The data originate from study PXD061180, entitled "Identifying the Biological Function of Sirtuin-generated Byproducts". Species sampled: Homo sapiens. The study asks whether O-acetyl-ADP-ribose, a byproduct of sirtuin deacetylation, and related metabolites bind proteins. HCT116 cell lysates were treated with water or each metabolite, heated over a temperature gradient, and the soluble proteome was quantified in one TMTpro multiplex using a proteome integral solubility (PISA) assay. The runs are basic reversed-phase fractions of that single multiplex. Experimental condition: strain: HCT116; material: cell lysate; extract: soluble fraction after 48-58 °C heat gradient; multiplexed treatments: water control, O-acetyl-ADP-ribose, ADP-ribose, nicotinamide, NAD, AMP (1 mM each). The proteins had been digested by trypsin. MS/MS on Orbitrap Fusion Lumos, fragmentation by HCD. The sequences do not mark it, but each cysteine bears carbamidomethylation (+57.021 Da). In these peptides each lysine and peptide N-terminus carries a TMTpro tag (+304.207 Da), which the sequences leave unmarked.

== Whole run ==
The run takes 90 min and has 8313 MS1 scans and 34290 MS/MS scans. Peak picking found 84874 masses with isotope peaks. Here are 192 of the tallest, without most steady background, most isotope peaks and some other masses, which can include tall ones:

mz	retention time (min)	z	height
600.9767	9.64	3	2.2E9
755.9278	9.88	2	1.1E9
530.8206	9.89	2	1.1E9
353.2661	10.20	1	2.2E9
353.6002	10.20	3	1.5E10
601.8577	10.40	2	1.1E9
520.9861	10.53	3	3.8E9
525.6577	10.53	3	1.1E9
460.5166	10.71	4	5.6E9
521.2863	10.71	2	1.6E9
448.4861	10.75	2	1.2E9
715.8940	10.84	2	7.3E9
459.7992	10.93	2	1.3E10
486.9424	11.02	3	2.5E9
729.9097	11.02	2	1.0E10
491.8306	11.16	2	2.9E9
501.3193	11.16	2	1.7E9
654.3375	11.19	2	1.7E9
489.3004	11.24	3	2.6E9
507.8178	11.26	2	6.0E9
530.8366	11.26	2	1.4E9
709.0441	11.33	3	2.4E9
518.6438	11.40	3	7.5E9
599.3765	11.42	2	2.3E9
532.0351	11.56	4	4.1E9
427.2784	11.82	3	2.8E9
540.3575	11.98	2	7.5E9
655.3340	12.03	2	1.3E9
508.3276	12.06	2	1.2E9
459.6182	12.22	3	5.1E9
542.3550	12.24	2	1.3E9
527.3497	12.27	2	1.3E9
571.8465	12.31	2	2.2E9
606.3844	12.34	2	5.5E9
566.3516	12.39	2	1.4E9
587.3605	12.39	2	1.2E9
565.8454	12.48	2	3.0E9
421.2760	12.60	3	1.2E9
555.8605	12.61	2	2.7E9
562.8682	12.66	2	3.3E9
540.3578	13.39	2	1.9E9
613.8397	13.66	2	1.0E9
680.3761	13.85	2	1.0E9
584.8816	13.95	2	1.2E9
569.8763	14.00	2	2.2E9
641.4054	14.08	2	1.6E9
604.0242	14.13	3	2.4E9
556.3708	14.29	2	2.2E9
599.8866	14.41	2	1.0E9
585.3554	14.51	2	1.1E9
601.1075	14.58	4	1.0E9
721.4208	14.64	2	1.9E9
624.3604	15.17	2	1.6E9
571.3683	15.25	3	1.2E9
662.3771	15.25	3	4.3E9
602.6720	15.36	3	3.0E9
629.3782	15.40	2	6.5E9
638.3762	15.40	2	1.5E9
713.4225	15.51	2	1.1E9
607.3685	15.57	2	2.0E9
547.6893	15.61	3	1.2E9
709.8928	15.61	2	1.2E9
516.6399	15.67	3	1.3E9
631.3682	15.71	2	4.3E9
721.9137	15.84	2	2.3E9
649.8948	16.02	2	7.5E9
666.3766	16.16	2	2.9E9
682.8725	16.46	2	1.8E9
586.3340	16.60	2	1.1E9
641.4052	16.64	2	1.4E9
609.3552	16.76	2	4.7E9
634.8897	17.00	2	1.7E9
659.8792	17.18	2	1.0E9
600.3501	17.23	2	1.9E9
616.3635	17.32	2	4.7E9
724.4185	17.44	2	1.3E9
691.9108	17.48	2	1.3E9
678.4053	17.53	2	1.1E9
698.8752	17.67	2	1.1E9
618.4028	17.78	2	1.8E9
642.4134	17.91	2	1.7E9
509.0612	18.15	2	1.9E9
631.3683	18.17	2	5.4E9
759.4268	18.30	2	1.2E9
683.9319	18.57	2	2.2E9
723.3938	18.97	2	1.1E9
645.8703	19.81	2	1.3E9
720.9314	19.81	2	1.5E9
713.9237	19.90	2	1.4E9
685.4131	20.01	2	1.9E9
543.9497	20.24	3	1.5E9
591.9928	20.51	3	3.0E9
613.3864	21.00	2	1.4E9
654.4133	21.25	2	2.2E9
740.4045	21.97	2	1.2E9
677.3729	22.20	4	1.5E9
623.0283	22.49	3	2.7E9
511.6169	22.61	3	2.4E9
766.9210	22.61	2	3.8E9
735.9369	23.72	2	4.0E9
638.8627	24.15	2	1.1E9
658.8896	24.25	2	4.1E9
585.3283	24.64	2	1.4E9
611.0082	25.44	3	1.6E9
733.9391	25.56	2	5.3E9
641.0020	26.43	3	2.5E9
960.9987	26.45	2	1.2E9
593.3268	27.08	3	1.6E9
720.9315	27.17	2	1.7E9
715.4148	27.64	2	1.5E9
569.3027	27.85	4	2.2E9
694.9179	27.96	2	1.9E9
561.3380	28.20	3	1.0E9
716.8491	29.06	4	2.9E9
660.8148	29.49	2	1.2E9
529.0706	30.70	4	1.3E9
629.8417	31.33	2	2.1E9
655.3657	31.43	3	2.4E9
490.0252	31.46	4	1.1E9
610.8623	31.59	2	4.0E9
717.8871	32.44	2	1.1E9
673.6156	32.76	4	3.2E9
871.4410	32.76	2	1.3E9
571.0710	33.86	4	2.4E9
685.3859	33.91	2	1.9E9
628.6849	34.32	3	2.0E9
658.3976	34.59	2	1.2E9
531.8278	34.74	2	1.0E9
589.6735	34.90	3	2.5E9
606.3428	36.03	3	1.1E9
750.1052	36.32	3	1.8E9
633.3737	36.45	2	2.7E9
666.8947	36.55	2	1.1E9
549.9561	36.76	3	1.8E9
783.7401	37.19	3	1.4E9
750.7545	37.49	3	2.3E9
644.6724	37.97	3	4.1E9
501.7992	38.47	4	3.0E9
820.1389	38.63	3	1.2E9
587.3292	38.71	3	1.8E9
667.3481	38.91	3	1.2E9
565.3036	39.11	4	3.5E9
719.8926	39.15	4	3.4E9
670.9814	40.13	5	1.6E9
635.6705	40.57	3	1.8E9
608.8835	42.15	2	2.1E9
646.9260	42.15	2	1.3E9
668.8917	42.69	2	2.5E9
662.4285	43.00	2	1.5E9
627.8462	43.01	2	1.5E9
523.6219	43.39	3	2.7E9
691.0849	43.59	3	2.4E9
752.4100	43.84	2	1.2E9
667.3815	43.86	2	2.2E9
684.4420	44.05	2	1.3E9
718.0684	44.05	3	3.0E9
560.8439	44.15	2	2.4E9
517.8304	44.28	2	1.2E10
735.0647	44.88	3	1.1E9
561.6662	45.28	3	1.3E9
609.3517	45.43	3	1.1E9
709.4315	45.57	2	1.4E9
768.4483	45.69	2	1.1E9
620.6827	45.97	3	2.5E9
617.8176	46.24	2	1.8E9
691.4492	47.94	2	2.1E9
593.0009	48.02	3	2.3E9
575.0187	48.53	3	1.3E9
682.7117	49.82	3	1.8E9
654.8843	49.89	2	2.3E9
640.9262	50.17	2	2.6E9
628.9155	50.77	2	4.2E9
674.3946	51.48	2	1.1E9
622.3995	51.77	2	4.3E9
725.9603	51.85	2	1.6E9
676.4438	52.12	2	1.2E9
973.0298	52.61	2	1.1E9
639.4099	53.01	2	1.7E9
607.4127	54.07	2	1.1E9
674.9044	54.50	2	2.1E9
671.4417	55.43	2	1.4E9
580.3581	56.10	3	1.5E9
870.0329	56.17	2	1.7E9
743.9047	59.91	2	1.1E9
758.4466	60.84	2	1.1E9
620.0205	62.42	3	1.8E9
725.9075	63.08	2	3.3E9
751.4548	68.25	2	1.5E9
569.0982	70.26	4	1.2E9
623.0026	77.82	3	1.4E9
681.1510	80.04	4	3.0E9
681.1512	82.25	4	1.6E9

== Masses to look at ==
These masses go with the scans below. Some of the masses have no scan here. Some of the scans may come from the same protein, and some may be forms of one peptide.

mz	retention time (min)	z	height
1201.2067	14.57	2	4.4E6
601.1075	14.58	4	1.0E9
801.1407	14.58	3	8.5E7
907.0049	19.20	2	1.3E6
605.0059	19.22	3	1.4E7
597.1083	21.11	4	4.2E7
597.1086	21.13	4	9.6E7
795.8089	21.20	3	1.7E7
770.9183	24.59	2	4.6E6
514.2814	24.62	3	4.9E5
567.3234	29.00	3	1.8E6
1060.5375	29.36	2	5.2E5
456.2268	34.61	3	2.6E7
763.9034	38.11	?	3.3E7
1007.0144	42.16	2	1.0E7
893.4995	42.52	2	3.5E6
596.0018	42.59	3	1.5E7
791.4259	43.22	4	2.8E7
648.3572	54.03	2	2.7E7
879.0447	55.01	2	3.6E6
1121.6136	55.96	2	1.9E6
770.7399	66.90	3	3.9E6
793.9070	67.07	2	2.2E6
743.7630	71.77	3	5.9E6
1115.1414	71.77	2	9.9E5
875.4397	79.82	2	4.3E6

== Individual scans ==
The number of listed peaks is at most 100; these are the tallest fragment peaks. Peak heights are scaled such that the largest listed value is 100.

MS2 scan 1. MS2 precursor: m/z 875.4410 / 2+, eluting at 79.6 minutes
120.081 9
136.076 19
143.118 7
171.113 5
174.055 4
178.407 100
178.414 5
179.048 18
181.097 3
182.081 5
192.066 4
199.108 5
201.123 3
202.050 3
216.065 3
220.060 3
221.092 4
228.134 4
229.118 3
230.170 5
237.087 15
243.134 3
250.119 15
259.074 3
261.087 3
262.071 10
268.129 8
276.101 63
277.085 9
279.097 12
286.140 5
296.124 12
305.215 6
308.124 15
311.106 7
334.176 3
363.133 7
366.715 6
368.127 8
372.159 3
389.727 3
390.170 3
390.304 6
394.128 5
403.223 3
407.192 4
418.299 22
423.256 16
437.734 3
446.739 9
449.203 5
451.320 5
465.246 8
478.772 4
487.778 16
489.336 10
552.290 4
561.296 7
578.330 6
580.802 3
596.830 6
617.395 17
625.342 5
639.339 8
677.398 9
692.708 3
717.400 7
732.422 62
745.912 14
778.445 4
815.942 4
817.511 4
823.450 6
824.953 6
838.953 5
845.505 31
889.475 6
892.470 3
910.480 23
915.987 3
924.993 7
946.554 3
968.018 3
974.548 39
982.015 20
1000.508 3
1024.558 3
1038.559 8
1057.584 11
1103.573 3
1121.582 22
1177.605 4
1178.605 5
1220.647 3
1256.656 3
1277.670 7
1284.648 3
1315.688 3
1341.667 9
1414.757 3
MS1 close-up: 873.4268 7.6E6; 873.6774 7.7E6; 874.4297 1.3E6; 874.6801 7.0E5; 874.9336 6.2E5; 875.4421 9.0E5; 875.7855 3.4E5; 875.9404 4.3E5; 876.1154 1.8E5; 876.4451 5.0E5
Fragment ions: y1 182.081 | y2 296.124 | b1 418.299 | b2 489.336 | b3 617.395 | b4 732.422 | b5 845.505 | b6 974.548 | b7 1121.582 | b8 1284.648 | b9 1341.667 | y2-NH3 279.097 | y4-NH3 449.203 | b7-CH4SO 1057.584 | b7-H2O 1103.573 | b8-CH4SO 1220.647 | b9-CH4SO 1277.670 | a1 390.304 | a5 817.511 | a6 946.554 | a8 1256.656 | internal-YGI 334.176 | internal-M(ox)YG 368.127 | internal-LEM(ox)-H2O 372.159 | internal-LEM(ox) 390.170 | Y immonium 136.076 | whole tag 305.215
Proposed peptide: IAQDLEM(ox)YGINY, 0.99
Source protein: Ezrin (EZR, P15311)

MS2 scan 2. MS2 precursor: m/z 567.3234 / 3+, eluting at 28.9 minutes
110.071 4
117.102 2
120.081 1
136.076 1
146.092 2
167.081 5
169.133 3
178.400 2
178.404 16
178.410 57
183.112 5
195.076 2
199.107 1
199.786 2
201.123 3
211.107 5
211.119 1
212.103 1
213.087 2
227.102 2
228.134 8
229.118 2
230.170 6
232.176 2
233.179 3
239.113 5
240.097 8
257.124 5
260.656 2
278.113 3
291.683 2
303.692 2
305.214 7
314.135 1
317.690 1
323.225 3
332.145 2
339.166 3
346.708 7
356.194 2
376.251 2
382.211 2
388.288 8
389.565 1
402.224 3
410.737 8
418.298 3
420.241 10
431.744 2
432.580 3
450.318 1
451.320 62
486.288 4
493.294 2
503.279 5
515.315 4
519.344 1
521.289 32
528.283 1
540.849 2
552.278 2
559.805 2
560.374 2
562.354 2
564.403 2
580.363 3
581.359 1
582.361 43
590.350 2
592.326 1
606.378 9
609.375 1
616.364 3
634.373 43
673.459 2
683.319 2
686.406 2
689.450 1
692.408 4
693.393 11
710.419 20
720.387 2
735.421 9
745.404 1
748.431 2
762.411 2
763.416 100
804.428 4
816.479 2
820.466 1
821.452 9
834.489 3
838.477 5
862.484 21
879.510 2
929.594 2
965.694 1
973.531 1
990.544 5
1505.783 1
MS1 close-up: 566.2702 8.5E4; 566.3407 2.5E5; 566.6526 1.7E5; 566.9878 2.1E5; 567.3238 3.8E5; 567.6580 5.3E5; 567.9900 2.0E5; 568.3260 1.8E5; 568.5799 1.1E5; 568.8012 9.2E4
Fragment ions: y1 451.320 | y2 582.361 | y2^2 291.683 | y3 710.419 | y4 838.477 | b1 420.241 | b2 521.289 | b3 634.373 | b4 763.416 | b5 862.484 | b6 990.544 | y3-H2O 692.408 | y3-NH3 693.393 | y4-H2O 820.466 | y4-NH3 821.452 | b2-H2O 503.279 | b3-H2O 616.364 | b4-H2O 745.404 | a2 493.294 | a3 606.378 | a4 735.421 | a5 834.489 | internal-EV-CO 201.123 | internal-EV-H2O 211.107 | internal-VQ 228.134 | internal-EV 229.118 | internal-QQ 257.124 | internal-VQQ 356.194 | whole tag 305.214
Proposed peptide: DTIEVQQMK, 0.99
Source protein: Ezrin (EZR, P15311) (or a close relative)

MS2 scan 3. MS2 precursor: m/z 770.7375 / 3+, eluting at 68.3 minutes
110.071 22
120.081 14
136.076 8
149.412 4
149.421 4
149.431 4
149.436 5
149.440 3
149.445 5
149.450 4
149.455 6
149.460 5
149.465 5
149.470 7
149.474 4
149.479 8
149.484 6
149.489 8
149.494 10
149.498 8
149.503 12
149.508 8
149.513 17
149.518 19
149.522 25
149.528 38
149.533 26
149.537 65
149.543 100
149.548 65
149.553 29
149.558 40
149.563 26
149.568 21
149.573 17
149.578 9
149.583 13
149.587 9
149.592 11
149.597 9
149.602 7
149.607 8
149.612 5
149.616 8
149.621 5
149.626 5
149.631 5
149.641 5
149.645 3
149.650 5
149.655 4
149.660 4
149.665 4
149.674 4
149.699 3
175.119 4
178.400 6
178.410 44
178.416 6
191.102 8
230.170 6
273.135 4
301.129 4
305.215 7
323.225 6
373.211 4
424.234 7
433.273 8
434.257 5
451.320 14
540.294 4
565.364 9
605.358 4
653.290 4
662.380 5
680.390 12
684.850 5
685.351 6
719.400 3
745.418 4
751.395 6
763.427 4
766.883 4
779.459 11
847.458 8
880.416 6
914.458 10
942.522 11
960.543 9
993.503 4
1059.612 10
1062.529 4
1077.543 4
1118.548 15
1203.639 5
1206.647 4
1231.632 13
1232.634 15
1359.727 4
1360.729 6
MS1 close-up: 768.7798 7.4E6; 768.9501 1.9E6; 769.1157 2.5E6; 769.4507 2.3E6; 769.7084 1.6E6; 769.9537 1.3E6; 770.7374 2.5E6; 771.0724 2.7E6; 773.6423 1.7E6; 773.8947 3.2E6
Fragment ions: y1 451.320 | y2 565.364 | y3 680.390 | y4 779.459 | y5 942.522 | y6^2 540.294 | b1 434.257 | b3 751.395 | b4 914.458 | b6 1118.548 | b7 1231.632 | b8^2 684.850 | y3-H2O 662.380 | a7 1203.639 | H immonium 110.071 | F immonium 120.081 | Y immonium 136.076 | whole tag 305.215 | b8^2 iso1 685.351 | b7 iso1 1232.634
Proposed peptide: EVW(diox)YFGLHYVDNK, 0.40
Source protein: Ezrin (EZR, P15311), if the peptide is right

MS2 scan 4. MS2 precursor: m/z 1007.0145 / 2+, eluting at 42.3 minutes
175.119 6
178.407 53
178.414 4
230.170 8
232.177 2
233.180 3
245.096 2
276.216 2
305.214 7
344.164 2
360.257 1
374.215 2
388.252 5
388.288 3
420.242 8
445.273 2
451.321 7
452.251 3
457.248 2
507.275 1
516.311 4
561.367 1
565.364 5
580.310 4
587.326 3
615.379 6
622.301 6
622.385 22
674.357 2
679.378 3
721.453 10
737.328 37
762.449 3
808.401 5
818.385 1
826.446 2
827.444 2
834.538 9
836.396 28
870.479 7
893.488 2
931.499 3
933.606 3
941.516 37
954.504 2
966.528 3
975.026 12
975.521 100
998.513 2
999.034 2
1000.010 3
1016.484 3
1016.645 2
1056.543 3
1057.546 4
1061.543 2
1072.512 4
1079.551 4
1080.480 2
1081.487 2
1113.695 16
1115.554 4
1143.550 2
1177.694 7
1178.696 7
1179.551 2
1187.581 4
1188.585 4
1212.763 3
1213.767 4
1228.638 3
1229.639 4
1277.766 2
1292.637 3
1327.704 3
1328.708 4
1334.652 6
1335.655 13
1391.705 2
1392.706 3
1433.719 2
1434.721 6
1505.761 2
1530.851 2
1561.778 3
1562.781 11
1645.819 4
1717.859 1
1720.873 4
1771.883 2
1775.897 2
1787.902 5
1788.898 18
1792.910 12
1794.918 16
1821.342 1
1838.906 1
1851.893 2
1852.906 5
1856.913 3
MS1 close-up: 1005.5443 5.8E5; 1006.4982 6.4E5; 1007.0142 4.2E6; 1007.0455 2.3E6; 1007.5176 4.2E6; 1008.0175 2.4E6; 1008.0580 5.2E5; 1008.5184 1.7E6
Fragment ions: y1 175.119 | y4 374.215 | y7 587.326 | y8 674.357 | y10 870.479 | y11 941.516 | y12 1056.543 | y13 1187.581 | y14 1334.652 | y15 1433.719 | y17 1561.778 | b1 452.251 | b3 580.310 | b4 679.378 | b5 826.446 | b7 1072.512 | b8 1143.550 | b17 1838.906 | b2-CH4SO 445.273 | b3-CH4SO 516.311 | b4-CH4SO 615.379 | b5-CH4SO 762.449 | b6-CH4SO 893.488 | b8-CH4SO 1079.551 | a8 1115.554 | whole tag 305.214 | b5 iso1 827.444 | y12 iso1 1057.546 | y13 iso1 1188.585
Proposed peptide: M(ox)GAVFMDAPVSGGVGAAR, 0.90
Source protein: 3-hydroxyisobutyrate dehydrogenase, mitochondrial (HIBADH, P31937)

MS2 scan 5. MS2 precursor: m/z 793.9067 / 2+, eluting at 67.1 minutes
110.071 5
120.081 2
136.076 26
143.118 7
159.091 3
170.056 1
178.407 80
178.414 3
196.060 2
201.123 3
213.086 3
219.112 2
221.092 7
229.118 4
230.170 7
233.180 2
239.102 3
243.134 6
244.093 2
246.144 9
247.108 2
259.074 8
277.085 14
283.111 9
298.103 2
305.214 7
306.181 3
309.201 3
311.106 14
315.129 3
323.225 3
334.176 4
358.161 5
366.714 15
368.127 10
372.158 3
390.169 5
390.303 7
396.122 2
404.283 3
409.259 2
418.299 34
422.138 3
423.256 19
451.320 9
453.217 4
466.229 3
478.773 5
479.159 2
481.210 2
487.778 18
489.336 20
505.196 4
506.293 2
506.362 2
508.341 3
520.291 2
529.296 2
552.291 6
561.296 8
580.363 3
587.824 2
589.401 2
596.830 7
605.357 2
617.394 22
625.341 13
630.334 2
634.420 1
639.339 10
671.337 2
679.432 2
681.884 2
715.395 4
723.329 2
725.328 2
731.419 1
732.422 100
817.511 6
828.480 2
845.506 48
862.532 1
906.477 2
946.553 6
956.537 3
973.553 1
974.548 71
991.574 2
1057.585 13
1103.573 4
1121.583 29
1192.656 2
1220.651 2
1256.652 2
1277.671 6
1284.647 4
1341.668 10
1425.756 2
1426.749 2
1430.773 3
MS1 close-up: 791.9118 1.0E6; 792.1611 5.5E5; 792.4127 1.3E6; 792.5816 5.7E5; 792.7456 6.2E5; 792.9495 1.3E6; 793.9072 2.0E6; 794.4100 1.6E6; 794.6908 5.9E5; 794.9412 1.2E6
Compared with scan 1, the neutral mass is about 163.07 Da lighter. Recurring here: that scan's b2, b3, b4, b5, b6, b7, b8 and b9.
Fragment ions: y2 246.144 | y4 466.229 | b1 418.299 | b2 489.336 | b3 617.394 | b4 732.422 | b5 845.506 | b6 974.548 | b7 1121.583 | b8 1284.647 | b9 1341.668 | y2-NH3 229.118 | b4-NH3 715.395 | b5-NH3 828.480 | b6-H2O 956.537 | b7-CH4SO 1057.585 | b7-H2O 1103.573 | b8-CH4SO 1220.651 | b9-CH4SO 1277.671 | a1 390.303 | a3 589.401 | a5 817.511 | a6 946.553 | a8 1256.652 | internal-YG 221.092 | internal-LE 243.134 | internal-QD 244.093 | internal-EM(ox)-H2O 259.074 | internal-EM(ox) 277.085 | internal-M(ox)Y-CO 283.111 | internal-M(ox)Y 311.106 | internal-AQD 315.129 | internal-YGI 334.176 | internal-DLE 358.161 | internal-M(ox)YG 368.127 | internal-LEM(ox)-H2O 372.158 | internal-LEM(ox) 390.169 | internal-M(ox)YGI 481.210 | internal-DLEM(ox) 505.196 | Y immonium 136.076 | whole tag 305.214
Proposed peptide: IAQDLEM(ox)YGIN, 0.99
Source protein: Ezrin (EZR, P15311)

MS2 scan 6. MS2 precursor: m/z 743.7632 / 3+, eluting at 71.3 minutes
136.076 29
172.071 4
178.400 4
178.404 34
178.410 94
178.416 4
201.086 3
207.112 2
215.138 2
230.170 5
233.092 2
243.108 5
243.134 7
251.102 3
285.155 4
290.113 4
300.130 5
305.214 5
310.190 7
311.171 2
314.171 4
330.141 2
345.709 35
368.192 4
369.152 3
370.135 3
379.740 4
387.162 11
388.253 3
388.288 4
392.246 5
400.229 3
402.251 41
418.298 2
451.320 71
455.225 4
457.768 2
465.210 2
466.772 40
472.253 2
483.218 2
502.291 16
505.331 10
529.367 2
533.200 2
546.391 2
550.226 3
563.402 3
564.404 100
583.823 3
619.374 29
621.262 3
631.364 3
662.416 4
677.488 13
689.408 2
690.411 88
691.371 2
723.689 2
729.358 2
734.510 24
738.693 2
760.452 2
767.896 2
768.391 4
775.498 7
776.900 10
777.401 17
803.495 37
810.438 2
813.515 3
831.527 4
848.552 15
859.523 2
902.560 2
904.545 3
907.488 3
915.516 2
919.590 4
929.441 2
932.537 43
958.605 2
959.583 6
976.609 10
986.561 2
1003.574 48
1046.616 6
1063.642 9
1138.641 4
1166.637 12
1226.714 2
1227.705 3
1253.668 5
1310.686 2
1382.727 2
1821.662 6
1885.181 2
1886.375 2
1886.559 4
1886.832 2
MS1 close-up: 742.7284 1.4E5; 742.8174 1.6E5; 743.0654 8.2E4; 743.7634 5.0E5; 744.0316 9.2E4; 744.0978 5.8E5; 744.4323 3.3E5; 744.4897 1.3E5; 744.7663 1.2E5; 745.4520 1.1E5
Fragment ions: y1 451.320 | y2 564.404 | y3 677.488 | y4 734.510 | y5 848.552 | y6 919.590 | y7 976.609 | y8 1063.642 | y9 1226.714 | b1 392.246 | b2 505.331 | b3 619.374 | b4 690.411 | b5 803.495 | b6 932.537 | b7 1003.574 | b8 1166.637 | b9 1253.668 | b10 1310.686 | y2-H2O 546.391 | y5-NH3 831.527 | y6-NH3 902.560 | y7-NH3 959.583 | y8-NH3 1046.616 | b6-NH3 915.516 | a4 662.416 | a5 775.498 | a6 904.545 | a8 1138.641 | internal-NG 172.071 | internal-EA 201.086 | internal-IE-CO 215.138 | internal-YS-H2O 233.092 | internal-GAN 243.108 | internal-IE 243.134 | internal-YS 251.102 | internal-NGI 285.155 | internal-GANG 300.130 | internal-AIE 314.171 | internal-SGAN 330.141 | Y immonium 136.076 | whole tag 305.214
Proposed peptide: SINAIEAYSGANGILK, 0.99
Source protein: 3-hydroxyisobutyrate dehydrogenase, mitochondrial (HIBADH, P31937)

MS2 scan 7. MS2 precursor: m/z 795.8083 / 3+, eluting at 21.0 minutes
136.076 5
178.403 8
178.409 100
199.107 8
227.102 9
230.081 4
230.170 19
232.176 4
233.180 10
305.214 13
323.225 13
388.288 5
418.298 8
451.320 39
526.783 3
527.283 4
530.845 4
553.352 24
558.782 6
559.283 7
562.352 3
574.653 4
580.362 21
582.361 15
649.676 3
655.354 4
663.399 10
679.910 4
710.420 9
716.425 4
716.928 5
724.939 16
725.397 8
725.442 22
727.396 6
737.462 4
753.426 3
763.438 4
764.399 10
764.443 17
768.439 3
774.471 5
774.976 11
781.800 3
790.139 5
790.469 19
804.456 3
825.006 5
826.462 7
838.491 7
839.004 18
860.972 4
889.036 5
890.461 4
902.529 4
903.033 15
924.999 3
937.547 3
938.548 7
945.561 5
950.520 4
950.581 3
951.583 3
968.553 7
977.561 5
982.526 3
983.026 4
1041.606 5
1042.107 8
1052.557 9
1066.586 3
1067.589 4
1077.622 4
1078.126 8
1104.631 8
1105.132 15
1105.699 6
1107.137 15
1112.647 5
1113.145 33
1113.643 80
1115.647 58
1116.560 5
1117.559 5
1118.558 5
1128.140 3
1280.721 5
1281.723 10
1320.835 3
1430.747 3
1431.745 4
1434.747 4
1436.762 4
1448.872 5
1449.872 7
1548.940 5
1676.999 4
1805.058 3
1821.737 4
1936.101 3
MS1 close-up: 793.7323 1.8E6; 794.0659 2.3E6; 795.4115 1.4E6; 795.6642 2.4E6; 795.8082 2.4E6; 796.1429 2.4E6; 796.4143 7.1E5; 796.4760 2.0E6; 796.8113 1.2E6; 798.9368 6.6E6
Against scan 2, the neutral mass is about 685.45 Da heavier. The peaks in common include that scan's y1, y2 and y3. Moved by the same mass: that scan's b1 to 1105.699 (b4 here), b4 to 1448.872 (b7 here).
Fragment ions: y1 451.320 | y2 582.361 | y3 710.420 | y5 937.547 | y6 1066.586 | y8 1280.721 | b4 1105.699 | b4^2 553.352 | b7 1448.872 | b7^2 724.939 | b8^2 774.471 | b10^2 902.529 | b7-NH3^2 716.425 | p-NH3^3 790.139 | whole tag 305.214 | b7-NH3^2 iso1 716.928 | b7^2 iso1 725.442 | b7 iso1 1449.872
Proposed peptide: RKPDTIEVQQMK, 0.99
Source protein: Ezrin (EZR, P15311) (or a close relative)

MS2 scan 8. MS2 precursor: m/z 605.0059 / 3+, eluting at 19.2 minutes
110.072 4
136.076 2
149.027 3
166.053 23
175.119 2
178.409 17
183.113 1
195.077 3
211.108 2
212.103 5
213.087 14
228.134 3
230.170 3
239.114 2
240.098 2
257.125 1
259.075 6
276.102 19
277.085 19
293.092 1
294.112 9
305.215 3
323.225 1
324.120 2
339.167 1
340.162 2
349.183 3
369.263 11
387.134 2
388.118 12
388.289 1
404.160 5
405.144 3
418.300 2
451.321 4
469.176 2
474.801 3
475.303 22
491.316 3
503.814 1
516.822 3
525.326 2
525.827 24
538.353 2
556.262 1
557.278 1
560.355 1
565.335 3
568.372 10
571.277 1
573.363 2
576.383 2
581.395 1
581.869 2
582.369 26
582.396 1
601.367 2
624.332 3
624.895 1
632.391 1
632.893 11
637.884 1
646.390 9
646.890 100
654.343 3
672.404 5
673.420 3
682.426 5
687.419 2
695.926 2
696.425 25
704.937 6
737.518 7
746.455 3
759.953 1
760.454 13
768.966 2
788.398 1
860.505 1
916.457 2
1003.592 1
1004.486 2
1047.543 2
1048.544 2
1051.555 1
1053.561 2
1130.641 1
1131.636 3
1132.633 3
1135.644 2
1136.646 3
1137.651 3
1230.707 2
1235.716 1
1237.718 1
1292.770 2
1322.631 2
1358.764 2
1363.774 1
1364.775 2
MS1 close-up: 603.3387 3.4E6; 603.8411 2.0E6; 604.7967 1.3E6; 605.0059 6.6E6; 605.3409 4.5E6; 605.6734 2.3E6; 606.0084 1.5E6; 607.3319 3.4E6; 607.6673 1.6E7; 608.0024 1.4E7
Fragment ions: y1 166.053 | y2 294.112 | b1 737.518 | b1^2 369.263 | b3^2 475.303 | b4^2 525.827 | b5^2 582.369 | b6 1292.770 | b6^2 646.890 | b7^2 696.425 | b8^2 760.454 | y2-H2O 276.102 | y2-NH3 277.085 | y3-H2O 404.160 | y3-NH3 405.144 | b4-H2O^2 516.822 | b5-H2O^2 573.363 | b6-H2O^2 637.884 | b7-H2O^2 687.419 | internal-PD 213.087 | internal-VQ 228.134 | internal-QQ 257.125 | internal-PDTIE 556.262 | whole tag 305.215
Proposed peptide: KPDTIEVQQM(ox), 0.99
Source protein: Ezrin (EZR, P15311) (or a close relative)

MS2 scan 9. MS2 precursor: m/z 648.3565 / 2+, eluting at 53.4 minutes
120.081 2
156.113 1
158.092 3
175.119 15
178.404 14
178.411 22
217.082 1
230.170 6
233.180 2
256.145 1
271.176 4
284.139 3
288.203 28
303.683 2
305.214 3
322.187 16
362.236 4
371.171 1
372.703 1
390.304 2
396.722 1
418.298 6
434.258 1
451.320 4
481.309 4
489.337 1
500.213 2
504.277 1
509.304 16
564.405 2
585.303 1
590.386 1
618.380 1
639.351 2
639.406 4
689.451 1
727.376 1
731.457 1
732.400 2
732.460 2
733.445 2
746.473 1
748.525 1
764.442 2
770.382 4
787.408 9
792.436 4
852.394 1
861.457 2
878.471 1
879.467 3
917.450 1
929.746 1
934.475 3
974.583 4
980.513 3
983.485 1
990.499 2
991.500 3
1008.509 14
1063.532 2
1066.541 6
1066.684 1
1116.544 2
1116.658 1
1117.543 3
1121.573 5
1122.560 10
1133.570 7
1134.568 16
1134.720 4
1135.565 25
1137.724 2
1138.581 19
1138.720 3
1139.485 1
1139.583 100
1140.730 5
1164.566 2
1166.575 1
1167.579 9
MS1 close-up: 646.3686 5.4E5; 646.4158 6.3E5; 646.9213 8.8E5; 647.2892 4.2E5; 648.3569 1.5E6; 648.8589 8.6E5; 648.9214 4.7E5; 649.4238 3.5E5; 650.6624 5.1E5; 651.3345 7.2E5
Fragment ions: y1 175.119 | y2 288.203 | y4 504.277 | y6 787.408 | y7 934.475 | b1 362.236 | b2 509.304 | b4 792.436 | b5 879.467 | b6 1008.509 | y1-NH3 158.092 | y2-NH3 271.176 | y6-NH3 770.382 | y7-NH3 917.450 | b5-H2O 861.457 | b6-H2O 990.499 | a2 481.309 | a4 764.442 | a6 980.513 | p-H2O^2 639.351 | internal-PWS 371.171 | internal-PWSE 500.213 | F immonium 120.081 | whole tag 305.214
Proposed peptide: GFPWSEIR, 0.99
Source protein: Ezrin (EZR, P15311) (or a close relative)

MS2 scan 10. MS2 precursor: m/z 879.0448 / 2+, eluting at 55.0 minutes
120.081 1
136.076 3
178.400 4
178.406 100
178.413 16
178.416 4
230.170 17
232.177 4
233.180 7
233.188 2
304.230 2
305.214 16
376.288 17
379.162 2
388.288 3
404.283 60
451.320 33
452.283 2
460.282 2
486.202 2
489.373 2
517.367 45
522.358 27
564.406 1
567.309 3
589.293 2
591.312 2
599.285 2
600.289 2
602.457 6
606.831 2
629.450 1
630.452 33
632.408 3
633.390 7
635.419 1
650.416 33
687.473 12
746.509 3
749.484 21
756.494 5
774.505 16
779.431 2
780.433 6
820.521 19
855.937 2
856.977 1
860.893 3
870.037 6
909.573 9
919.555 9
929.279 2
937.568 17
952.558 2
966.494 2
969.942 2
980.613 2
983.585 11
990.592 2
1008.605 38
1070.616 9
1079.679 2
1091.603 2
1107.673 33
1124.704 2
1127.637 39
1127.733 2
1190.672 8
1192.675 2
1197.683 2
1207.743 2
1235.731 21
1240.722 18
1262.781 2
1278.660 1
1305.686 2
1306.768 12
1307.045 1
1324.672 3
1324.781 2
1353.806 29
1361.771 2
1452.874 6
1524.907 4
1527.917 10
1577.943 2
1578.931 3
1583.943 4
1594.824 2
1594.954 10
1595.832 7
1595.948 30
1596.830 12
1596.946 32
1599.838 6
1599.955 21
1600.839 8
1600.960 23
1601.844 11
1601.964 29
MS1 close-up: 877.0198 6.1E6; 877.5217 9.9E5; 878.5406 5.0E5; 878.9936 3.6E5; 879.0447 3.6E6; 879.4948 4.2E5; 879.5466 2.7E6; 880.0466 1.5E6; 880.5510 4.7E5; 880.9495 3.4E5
Fragment ions: y1 451.320 | y2 522.358 | y3 650.416 | y4 749.484 | y5 820.521 | y6 983.585 | y7 1070.616 | y8 1127.637 | y9 1240.722 | y10 1353.806 | b1 404.283 | b2 517.367 | b3 630.452 | b4 687.473 | b5 774.505 | b6 937.568 | b7 1008.605 | b8 1107.673 | b9 1235.731 | b10 1306.768 | y3-H2O 632.408 | y3-NH3 633.390 | b5-H2O 756.494 | b6-H2O 919.555 | b7-H2O 990.592 | a1 376.288 | a2 489.373 | a3 602.457 | a5 746.509 | a6 909.573 | a7 980.613 | a8 1079.679 | a9 1207.743 | p-H2O^2 870.037 | internal-GSYA 379.162 | Y immonium 136.076 | whole tag 305.214
Proposed peptide: VLLGSYAVQAK, 0.99
Source protein: Ezrin (EZR, P15311)

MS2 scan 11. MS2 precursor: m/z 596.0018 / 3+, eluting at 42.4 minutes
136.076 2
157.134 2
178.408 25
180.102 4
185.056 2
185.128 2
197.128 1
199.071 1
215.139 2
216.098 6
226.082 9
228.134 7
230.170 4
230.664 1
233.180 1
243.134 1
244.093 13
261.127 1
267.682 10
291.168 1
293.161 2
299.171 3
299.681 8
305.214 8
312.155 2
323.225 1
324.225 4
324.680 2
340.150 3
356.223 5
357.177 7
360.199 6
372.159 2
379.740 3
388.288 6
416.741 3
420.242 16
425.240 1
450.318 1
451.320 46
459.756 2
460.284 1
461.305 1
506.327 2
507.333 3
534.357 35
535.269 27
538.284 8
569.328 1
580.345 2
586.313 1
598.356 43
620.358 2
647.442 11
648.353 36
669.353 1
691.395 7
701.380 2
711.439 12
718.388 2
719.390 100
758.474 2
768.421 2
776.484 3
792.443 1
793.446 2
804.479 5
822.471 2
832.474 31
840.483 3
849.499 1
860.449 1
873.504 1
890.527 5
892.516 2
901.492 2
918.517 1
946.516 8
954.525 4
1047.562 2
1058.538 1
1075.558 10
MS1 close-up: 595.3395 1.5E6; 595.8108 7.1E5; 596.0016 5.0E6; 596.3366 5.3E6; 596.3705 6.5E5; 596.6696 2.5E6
Fragment ions: y1 451.320 | y2 598.356 | y2^2 299.681 | y3 711.439 | y3^2 356.223 | y4 840.483 | y5 954.525 | b1 420.242 | b2 535.269 | b3 648.353 | b4 719.390 | b5 832.474 | b6 946.516 | b7 1075.558 | y2-CH4SO 534.357 | y2-H2O 580.345 | y2-CH4SO^2 267.682 | y2-NH3^2 291.168 | y3-CH4SO 647.442 | y3-CH4SO^2 324.225 | y4-CH4SO 776.484 | y4-H2O 822.471 | y5-CH4SO 890.527 | b4-H2O 701.380 | b7-NH3 1058.538 | a3 620.358 | a4 691.395 | a5 804.479 | a6 918.517 | a7 1047.562 | internal-IA-CO 157.134 | internal-IA 185.128 | internal-EL-CO 215.139 | internal-NE-CO 216.098 | internal-NE-H2O 226.082 | internal-IN 228.134 | internal-EL 243.134 | internal-NE 244.093 | internal-LM(ox) 261.127 | internal-AIN 299.171 | internal-INE 357.177 | whole tag 305.214
Proposed peptide: N(deam)DIAINELM(ox)K, 0.99
Source protein: 26S proteasome non-ATPase regulatory subunit 7 (PSMD7, P51665)

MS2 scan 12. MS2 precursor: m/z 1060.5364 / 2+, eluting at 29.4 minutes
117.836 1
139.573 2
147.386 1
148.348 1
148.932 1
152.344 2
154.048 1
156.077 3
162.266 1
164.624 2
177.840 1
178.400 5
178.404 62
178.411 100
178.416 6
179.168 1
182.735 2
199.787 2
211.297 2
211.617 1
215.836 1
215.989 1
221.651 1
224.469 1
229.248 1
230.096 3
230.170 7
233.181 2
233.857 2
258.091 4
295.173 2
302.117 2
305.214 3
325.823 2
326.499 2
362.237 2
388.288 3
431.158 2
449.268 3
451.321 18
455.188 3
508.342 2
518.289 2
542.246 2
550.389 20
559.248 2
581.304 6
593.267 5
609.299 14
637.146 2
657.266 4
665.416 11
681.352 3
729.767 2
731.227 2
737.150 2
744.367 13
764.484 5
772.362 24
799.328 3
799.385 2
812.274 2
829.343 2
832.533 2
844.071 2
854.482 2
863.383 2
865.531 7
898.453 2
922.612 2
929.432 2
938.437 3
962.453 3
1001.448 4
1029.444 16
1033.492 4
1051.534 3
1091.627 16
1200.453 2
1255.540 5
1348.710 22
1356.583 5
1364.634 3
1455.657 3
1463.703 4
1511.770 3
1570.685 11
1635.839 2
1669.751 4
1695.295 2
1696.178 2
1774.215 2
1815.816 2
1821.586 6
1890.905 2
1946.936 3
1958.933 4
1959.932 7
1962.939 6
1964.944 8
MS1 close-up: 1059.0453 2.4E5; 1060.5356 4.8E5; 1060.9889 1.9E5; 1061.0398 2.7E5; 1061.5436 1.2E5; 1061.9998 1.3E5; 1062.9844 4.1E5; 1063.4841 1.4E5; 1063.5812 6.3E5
Fragment ions: y1 451.321 | y2 550.389 | y3 665.416 | y4 764.484 | y5 865.531 | y7 1091.627 | y9 1348.710 | y10 1511.770 | b1 362.237 | b2 449.268 | b3 609.299 | b4 772.362 | b6 1029.444 | b8 1255.540 | b9 1356.583 | b10 1455.657 | b11 1570.685 | b12 1669.751 | a3 581.304 | a4 744.367 | a6 1001.448 | p-H2O^2 1051.534 | internal-PETVD 542.246 | whole tag 305.214
Proposed peptide: GSCYPCPETVDVK, 0.99
Source protein: NF-X1-type zinc finger protein NFXL1 (NFXL1, Q6ZNB6)

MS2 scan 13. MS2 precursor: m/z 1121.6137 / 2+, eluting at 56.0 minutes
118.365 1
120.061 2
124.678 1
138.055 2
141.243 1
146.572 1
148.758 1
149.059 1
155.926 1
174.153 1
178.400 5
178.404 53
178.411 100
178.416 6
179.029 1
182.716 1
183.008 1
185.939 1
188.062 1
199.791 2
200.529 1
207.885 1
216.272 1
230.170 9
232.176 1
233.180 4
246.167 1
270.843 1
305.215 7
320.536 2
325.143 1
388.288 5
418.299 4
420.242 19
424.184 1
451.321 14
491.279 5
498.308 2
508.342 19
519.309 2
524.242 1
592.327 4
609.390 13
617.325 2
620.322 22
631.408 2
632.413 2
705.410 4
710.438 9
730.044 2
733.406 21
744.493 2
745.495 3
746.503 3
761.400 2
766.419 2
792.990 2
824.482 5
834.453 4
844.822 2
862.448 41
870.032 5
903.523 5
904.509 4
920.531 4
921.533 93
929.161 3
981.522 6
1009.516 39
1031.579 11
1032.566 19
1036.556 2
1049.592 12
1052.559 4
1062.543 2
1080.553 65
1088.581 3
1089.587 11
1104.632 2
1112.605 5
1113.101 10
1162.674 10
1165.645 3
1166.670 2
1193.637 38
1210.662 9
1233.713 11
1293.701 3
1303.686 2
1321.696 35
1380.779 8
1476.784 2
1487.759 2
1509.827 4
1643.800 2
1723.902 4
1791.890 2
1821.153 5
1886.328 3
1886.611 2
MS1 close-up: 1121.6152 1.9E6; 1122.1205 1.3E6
Fragment ions: y1 451.321 | y2 508.342 | y3 609.390 | y4 710.438 | y5 824.482 | y6 921.533 | y7 1049.592 | y8 1162.674 | y9 1233.713 | y10 1380.779 | y11 1509.827 | b1 420.242 | b2 491.279 | b3 620.322 | b4 733.406 | b5 862.448 | b6 1009.516 | b7 1080.553 | b8 1193.637 | b9 1321.696 | y6-H2O 903.523 | y6-NH3 904.509 | y7-H2O 1031.579 | y7-NH3 1032.566 | b7-H2O 1062.543 | b9-H2O 1303.686 | a3 592.327 | a4 705.410 | a5 834.453 | a6 981.522 | a7 1052.559 | a8 1165.645 | a9 1293.701 | p-H2O^2 1112.605 | p-NH3^2 1113.101 | whole tag 305.215
Proposed peptide: DAELEFAIQPNTTGK, 0.99
Source protein: Ezrin (EZR, P15311) (or a close relative)

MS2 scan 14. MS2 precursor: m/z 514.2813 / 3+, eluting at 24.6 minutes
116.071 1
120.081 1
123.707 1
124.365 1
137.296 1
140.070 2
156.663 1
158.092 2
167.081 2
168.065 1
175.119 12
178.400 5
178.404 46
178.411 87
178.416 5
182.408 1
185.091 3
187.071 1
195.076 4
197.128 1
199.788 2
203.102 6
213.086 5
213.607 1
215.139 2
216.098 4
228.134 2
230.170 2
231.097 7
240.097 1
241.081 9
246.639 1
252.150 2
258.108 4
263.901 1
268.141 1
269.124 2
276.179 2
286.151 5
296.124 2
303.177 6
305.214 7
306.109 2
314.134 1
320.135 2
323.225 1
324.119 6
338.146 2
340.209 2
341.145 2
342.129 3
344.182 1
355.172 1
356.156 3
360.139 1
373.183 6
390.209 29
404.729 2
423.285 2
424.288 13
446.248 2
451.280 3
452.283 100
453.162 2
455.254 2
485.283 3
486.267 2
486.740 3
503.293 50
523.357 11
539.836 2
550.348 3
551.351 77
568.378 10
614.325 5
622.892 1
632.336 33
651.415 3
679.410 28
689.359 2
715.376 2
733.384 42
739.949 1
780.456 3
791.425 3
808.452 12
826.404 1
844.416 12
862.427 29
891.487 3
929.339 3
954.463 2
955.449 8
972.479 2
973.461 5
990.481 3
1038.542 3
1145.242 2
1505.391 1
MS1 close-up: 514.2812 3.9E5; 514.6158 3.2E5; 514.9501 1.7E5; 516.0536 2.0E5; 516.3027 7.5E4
Fragment ions: y1 175.119 | y2 303.177 | y3 390.209 | y4 503.293 | y4^2 252.150 | y5 632.336 | y6 733.384 | y7 862.427 | y8 990.481 | b1 452.283 | b2 551.351 | b3 679.410 | b4 808.452 | b6 1038.542 | y1-NH3 158.092 | y2-NH3 286.151 | y3-NH3 373.183 | y4-H2O 485.283 | y4-NH3 486.267 | y5-H2O 614.325 | y6-H2O 715.376 | y7-H2O 844.416 | y8-H2O 972.479 | y8-NH3 973.461 | y8-H2O^2 486.740 | b4-NH3 791.425 | b5-H2O 891.487 | a1 424.288 | a2 523.357 | a3 651.415 | a4 780.456 | internal-ET-CO 203.102 | internal-ET-H2O 213.086 | internal-SQ 216.098 | internal-VQ 228.134 | internal-ET 231.097 | internal-QE-H2O 240.097 | internal-QE 258.108 | internal-ETE-H2O 342.129 | internal-TEL 344.182 | internal-ETE 360.139 | F immonium 120.081 | whole tag 305.214
Proposed peptide: FVQETELSQR, 0.99
Source protein: Condensin-2 complex subunit H2 (NCAPH2, Q6IBW4)

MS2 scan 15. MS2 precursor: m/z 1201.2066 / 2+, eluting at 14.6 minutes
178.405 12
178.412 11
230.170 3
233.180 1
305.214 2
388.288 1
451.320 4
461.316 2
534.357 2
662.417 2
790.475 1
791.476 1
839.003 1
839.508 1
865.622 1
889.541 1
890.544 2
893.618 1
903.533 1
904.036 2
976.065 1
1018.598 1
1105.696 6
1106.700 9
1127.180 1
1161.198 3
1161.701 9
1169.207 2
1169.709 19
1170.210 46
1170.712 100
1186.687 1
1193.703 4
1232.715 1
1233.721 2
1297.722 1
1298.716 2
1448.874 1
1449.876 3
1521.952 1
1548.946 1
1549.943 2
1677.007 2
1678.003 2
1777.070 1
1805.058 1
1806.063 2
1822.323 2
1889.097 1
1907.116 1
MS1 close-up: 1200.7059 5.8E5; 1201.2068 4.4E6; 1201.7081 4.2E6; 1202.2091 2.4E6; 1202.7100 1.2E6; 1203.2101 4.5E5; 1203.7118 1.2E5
Relative to scan 7, this peptide measures about 16.00 Da heavier. Shared peaks include that scan's b4, b7 and y1.
Fragment ions: y1 451.320 | b1 461.316 | b2 893.618 | b4 1105.696 | b7 1448.874 | y2-CH4SO 534.357 | y3-CH4SO 662.417 | y4-CH4SO 790.475 | y5-CH4SO 889.541 | y8-CH4SO 1232.715 | a2 865.622 | p-CH4SO^2 1169.207 | whole tag 305.214 | b4 iso1 1106.700
Proposed peptide: RKPDTIEVQQM(ox)K, 0.90
Source protein: Ezrin (EZR, P15311) (or a close relative)

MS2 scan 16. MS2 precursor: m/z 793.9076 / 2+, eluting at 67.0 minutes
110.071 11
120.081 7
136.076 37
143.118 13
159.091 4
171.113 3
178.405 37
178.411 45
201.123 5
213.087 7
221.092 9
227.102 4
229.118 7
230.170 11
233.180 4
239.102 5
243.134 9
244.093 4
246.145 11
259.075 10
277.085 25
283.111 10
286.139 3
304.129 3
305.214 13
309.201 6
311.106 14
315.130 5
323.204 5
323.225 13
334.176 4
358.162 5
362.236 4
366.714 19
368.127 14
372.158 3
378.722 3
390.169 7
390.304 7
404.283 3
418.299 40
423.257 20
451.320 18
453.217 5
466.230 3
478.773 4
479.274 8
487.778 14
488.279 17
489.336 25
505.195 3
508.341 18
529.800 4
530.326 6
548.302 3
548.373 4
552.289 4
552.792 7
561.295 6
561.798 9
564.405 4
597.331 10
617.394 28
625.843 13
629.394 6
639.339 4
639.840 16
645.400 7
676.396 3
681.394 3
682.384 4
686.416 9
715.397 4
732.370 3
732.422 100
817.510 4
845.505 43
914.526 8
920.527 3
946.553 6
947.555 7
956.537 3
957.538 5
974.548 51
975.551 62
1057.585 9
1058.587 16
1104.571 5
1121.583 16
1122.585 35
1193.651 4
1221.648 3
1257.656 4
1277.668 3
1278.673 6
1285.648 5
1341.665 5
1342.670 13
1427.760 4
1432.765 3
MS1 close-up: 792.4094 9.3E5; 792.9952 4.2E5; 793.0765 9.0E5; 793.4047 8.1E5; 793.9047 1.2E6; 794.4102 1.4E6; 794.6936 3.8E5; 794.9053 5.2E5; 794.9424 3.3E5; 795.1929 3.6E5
Same precursor as scan 5 and at about the same time. The peaks in common include that scan's b3, b4, b5, b6, b7, b9, y2 and y4.
Fragment ions: y2 246.145 | y4 466.230 | b1 418.299 | b2 489.336 | b3 617.394 | b4 732.422 | b5 845.505 | b6 974.548 | b7 1121.583 | b9 1341.665 | y2-NH3 229.118 | y3-NH3 286.139 | b4-NH3 715.397 | b6-H2O 956.537 | b7-CH4SO 1057.585 | b9-CH4SO 1277.668 | a1 390.304 | a5 817.510 | a6 946.553 | internal-AQD 315.130 | internal-YGI 334.176 | internal-DLE 358.162 | internal-M(ox)YG 368.127 | internal-LEM(ox)-H2O 372.158 | internal-LEM(ox) 390.169 | internal-DLEM(ox) 505.195 | Y immonium 136.076 | whole tag 305.214 | a6 iso1 947.555 | b6 iso1 975.551
Proposed peptide: IAQDLEM(ox)YGIN, 0.99
Source protein: Ezrin (EZR, P15311)

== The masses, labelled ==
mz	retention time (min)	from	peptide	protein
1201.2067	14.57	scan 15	RKPDTIEVQQM(ox)K	EZR (or a close relative)
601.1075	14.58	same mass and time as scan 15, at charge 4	RKPDTIEVQQM(ox)K	EZR (or a close relative)
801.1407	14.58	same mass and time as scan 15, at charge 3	RKPDTIEVQQM(ox)K	EZR (or a close relative)
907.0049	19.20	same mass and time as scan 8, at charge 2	KPDTIEVQQM(ox)	EZR (or a close relative)
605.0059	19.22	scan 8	KPDTIEVQQM(ox)	EZR (or a close relative)
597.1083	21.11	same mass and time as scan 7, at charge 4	RKPDTIEVQQMK	EZR (or a close relative)
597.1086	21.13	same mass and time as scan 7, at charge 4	RKPDTIEVQQMK	EZR (or a close relative)
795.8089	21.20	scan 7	RKPDTIEVQQMK	EZR (or a close relative)
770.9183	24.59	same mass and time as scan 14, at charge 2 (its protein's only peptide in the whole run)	FVQETELSQR	NCAPH2 (rests on one peptide)
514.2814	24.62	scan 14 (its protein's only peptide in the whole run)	FVQETELSQR	NCAPH2 (rests on one peptide)
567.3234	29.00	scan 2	DTIEVQQMK	EZR (or a close relative)
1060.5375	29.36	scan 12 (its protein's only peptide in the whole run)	GSCYPCPETVDVK	NFXL1 (rests on one peptide)
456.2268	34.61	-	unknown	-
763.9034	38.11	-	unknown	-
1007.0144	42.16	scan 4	M(ox)GAVFMDAPVSGGVGAAR	HIBADH
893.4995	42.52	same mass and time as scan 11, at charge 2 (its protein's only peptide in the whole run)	N(deam)DIAINELM(ox)K	PSMD7 (rests on one peptide)
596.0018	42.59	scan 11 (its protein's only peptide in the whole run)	N(deam)DIAINELM(ox)K	PSMD7 (rests on one peptide)
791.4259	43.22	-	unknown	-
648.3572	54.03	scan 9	GFPWSEIR	EZR (or a close relative)
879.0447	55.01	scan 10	VLLGSYAVQAK	EZR
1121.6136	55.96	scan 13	DAELEFAIQPNTTGK	EZR (or a close relative)
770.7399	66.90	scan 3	EVW(diox)YFGLHYVDNK (only a guess)	EZR, if the peptide is right
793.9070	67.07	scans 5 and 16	IAQDLEM(ox)YGIN	EZR
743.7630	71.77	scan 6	SINAIEAYSGANGILK	HIBADH
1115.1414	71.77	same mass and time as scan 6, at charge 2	SINAIEAYSGANGILK	HIBADH
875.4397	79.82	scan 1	IAQDLEM(ox)YGINY	EZR

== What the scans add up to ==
- Scans 1, 2, 5, 7, 8, 9, 10, 13, 15 and 16: 8 peptides of Ezrin (EZR, P15311). These scans cover residues 13-27, 123-133, 194-205, 239-246 and 295-306 of its 586 residues. 5 of the peptides could also come from a close relative. Scan 3 may belong here too.
- Scans 4 and 6: 2 peptides of 3-hydroxyisobutyrate dehydrogenase, mitochondrial (HIBADH, P31937). These scans cover residues 106-121 and 150-167 of its 336 residues.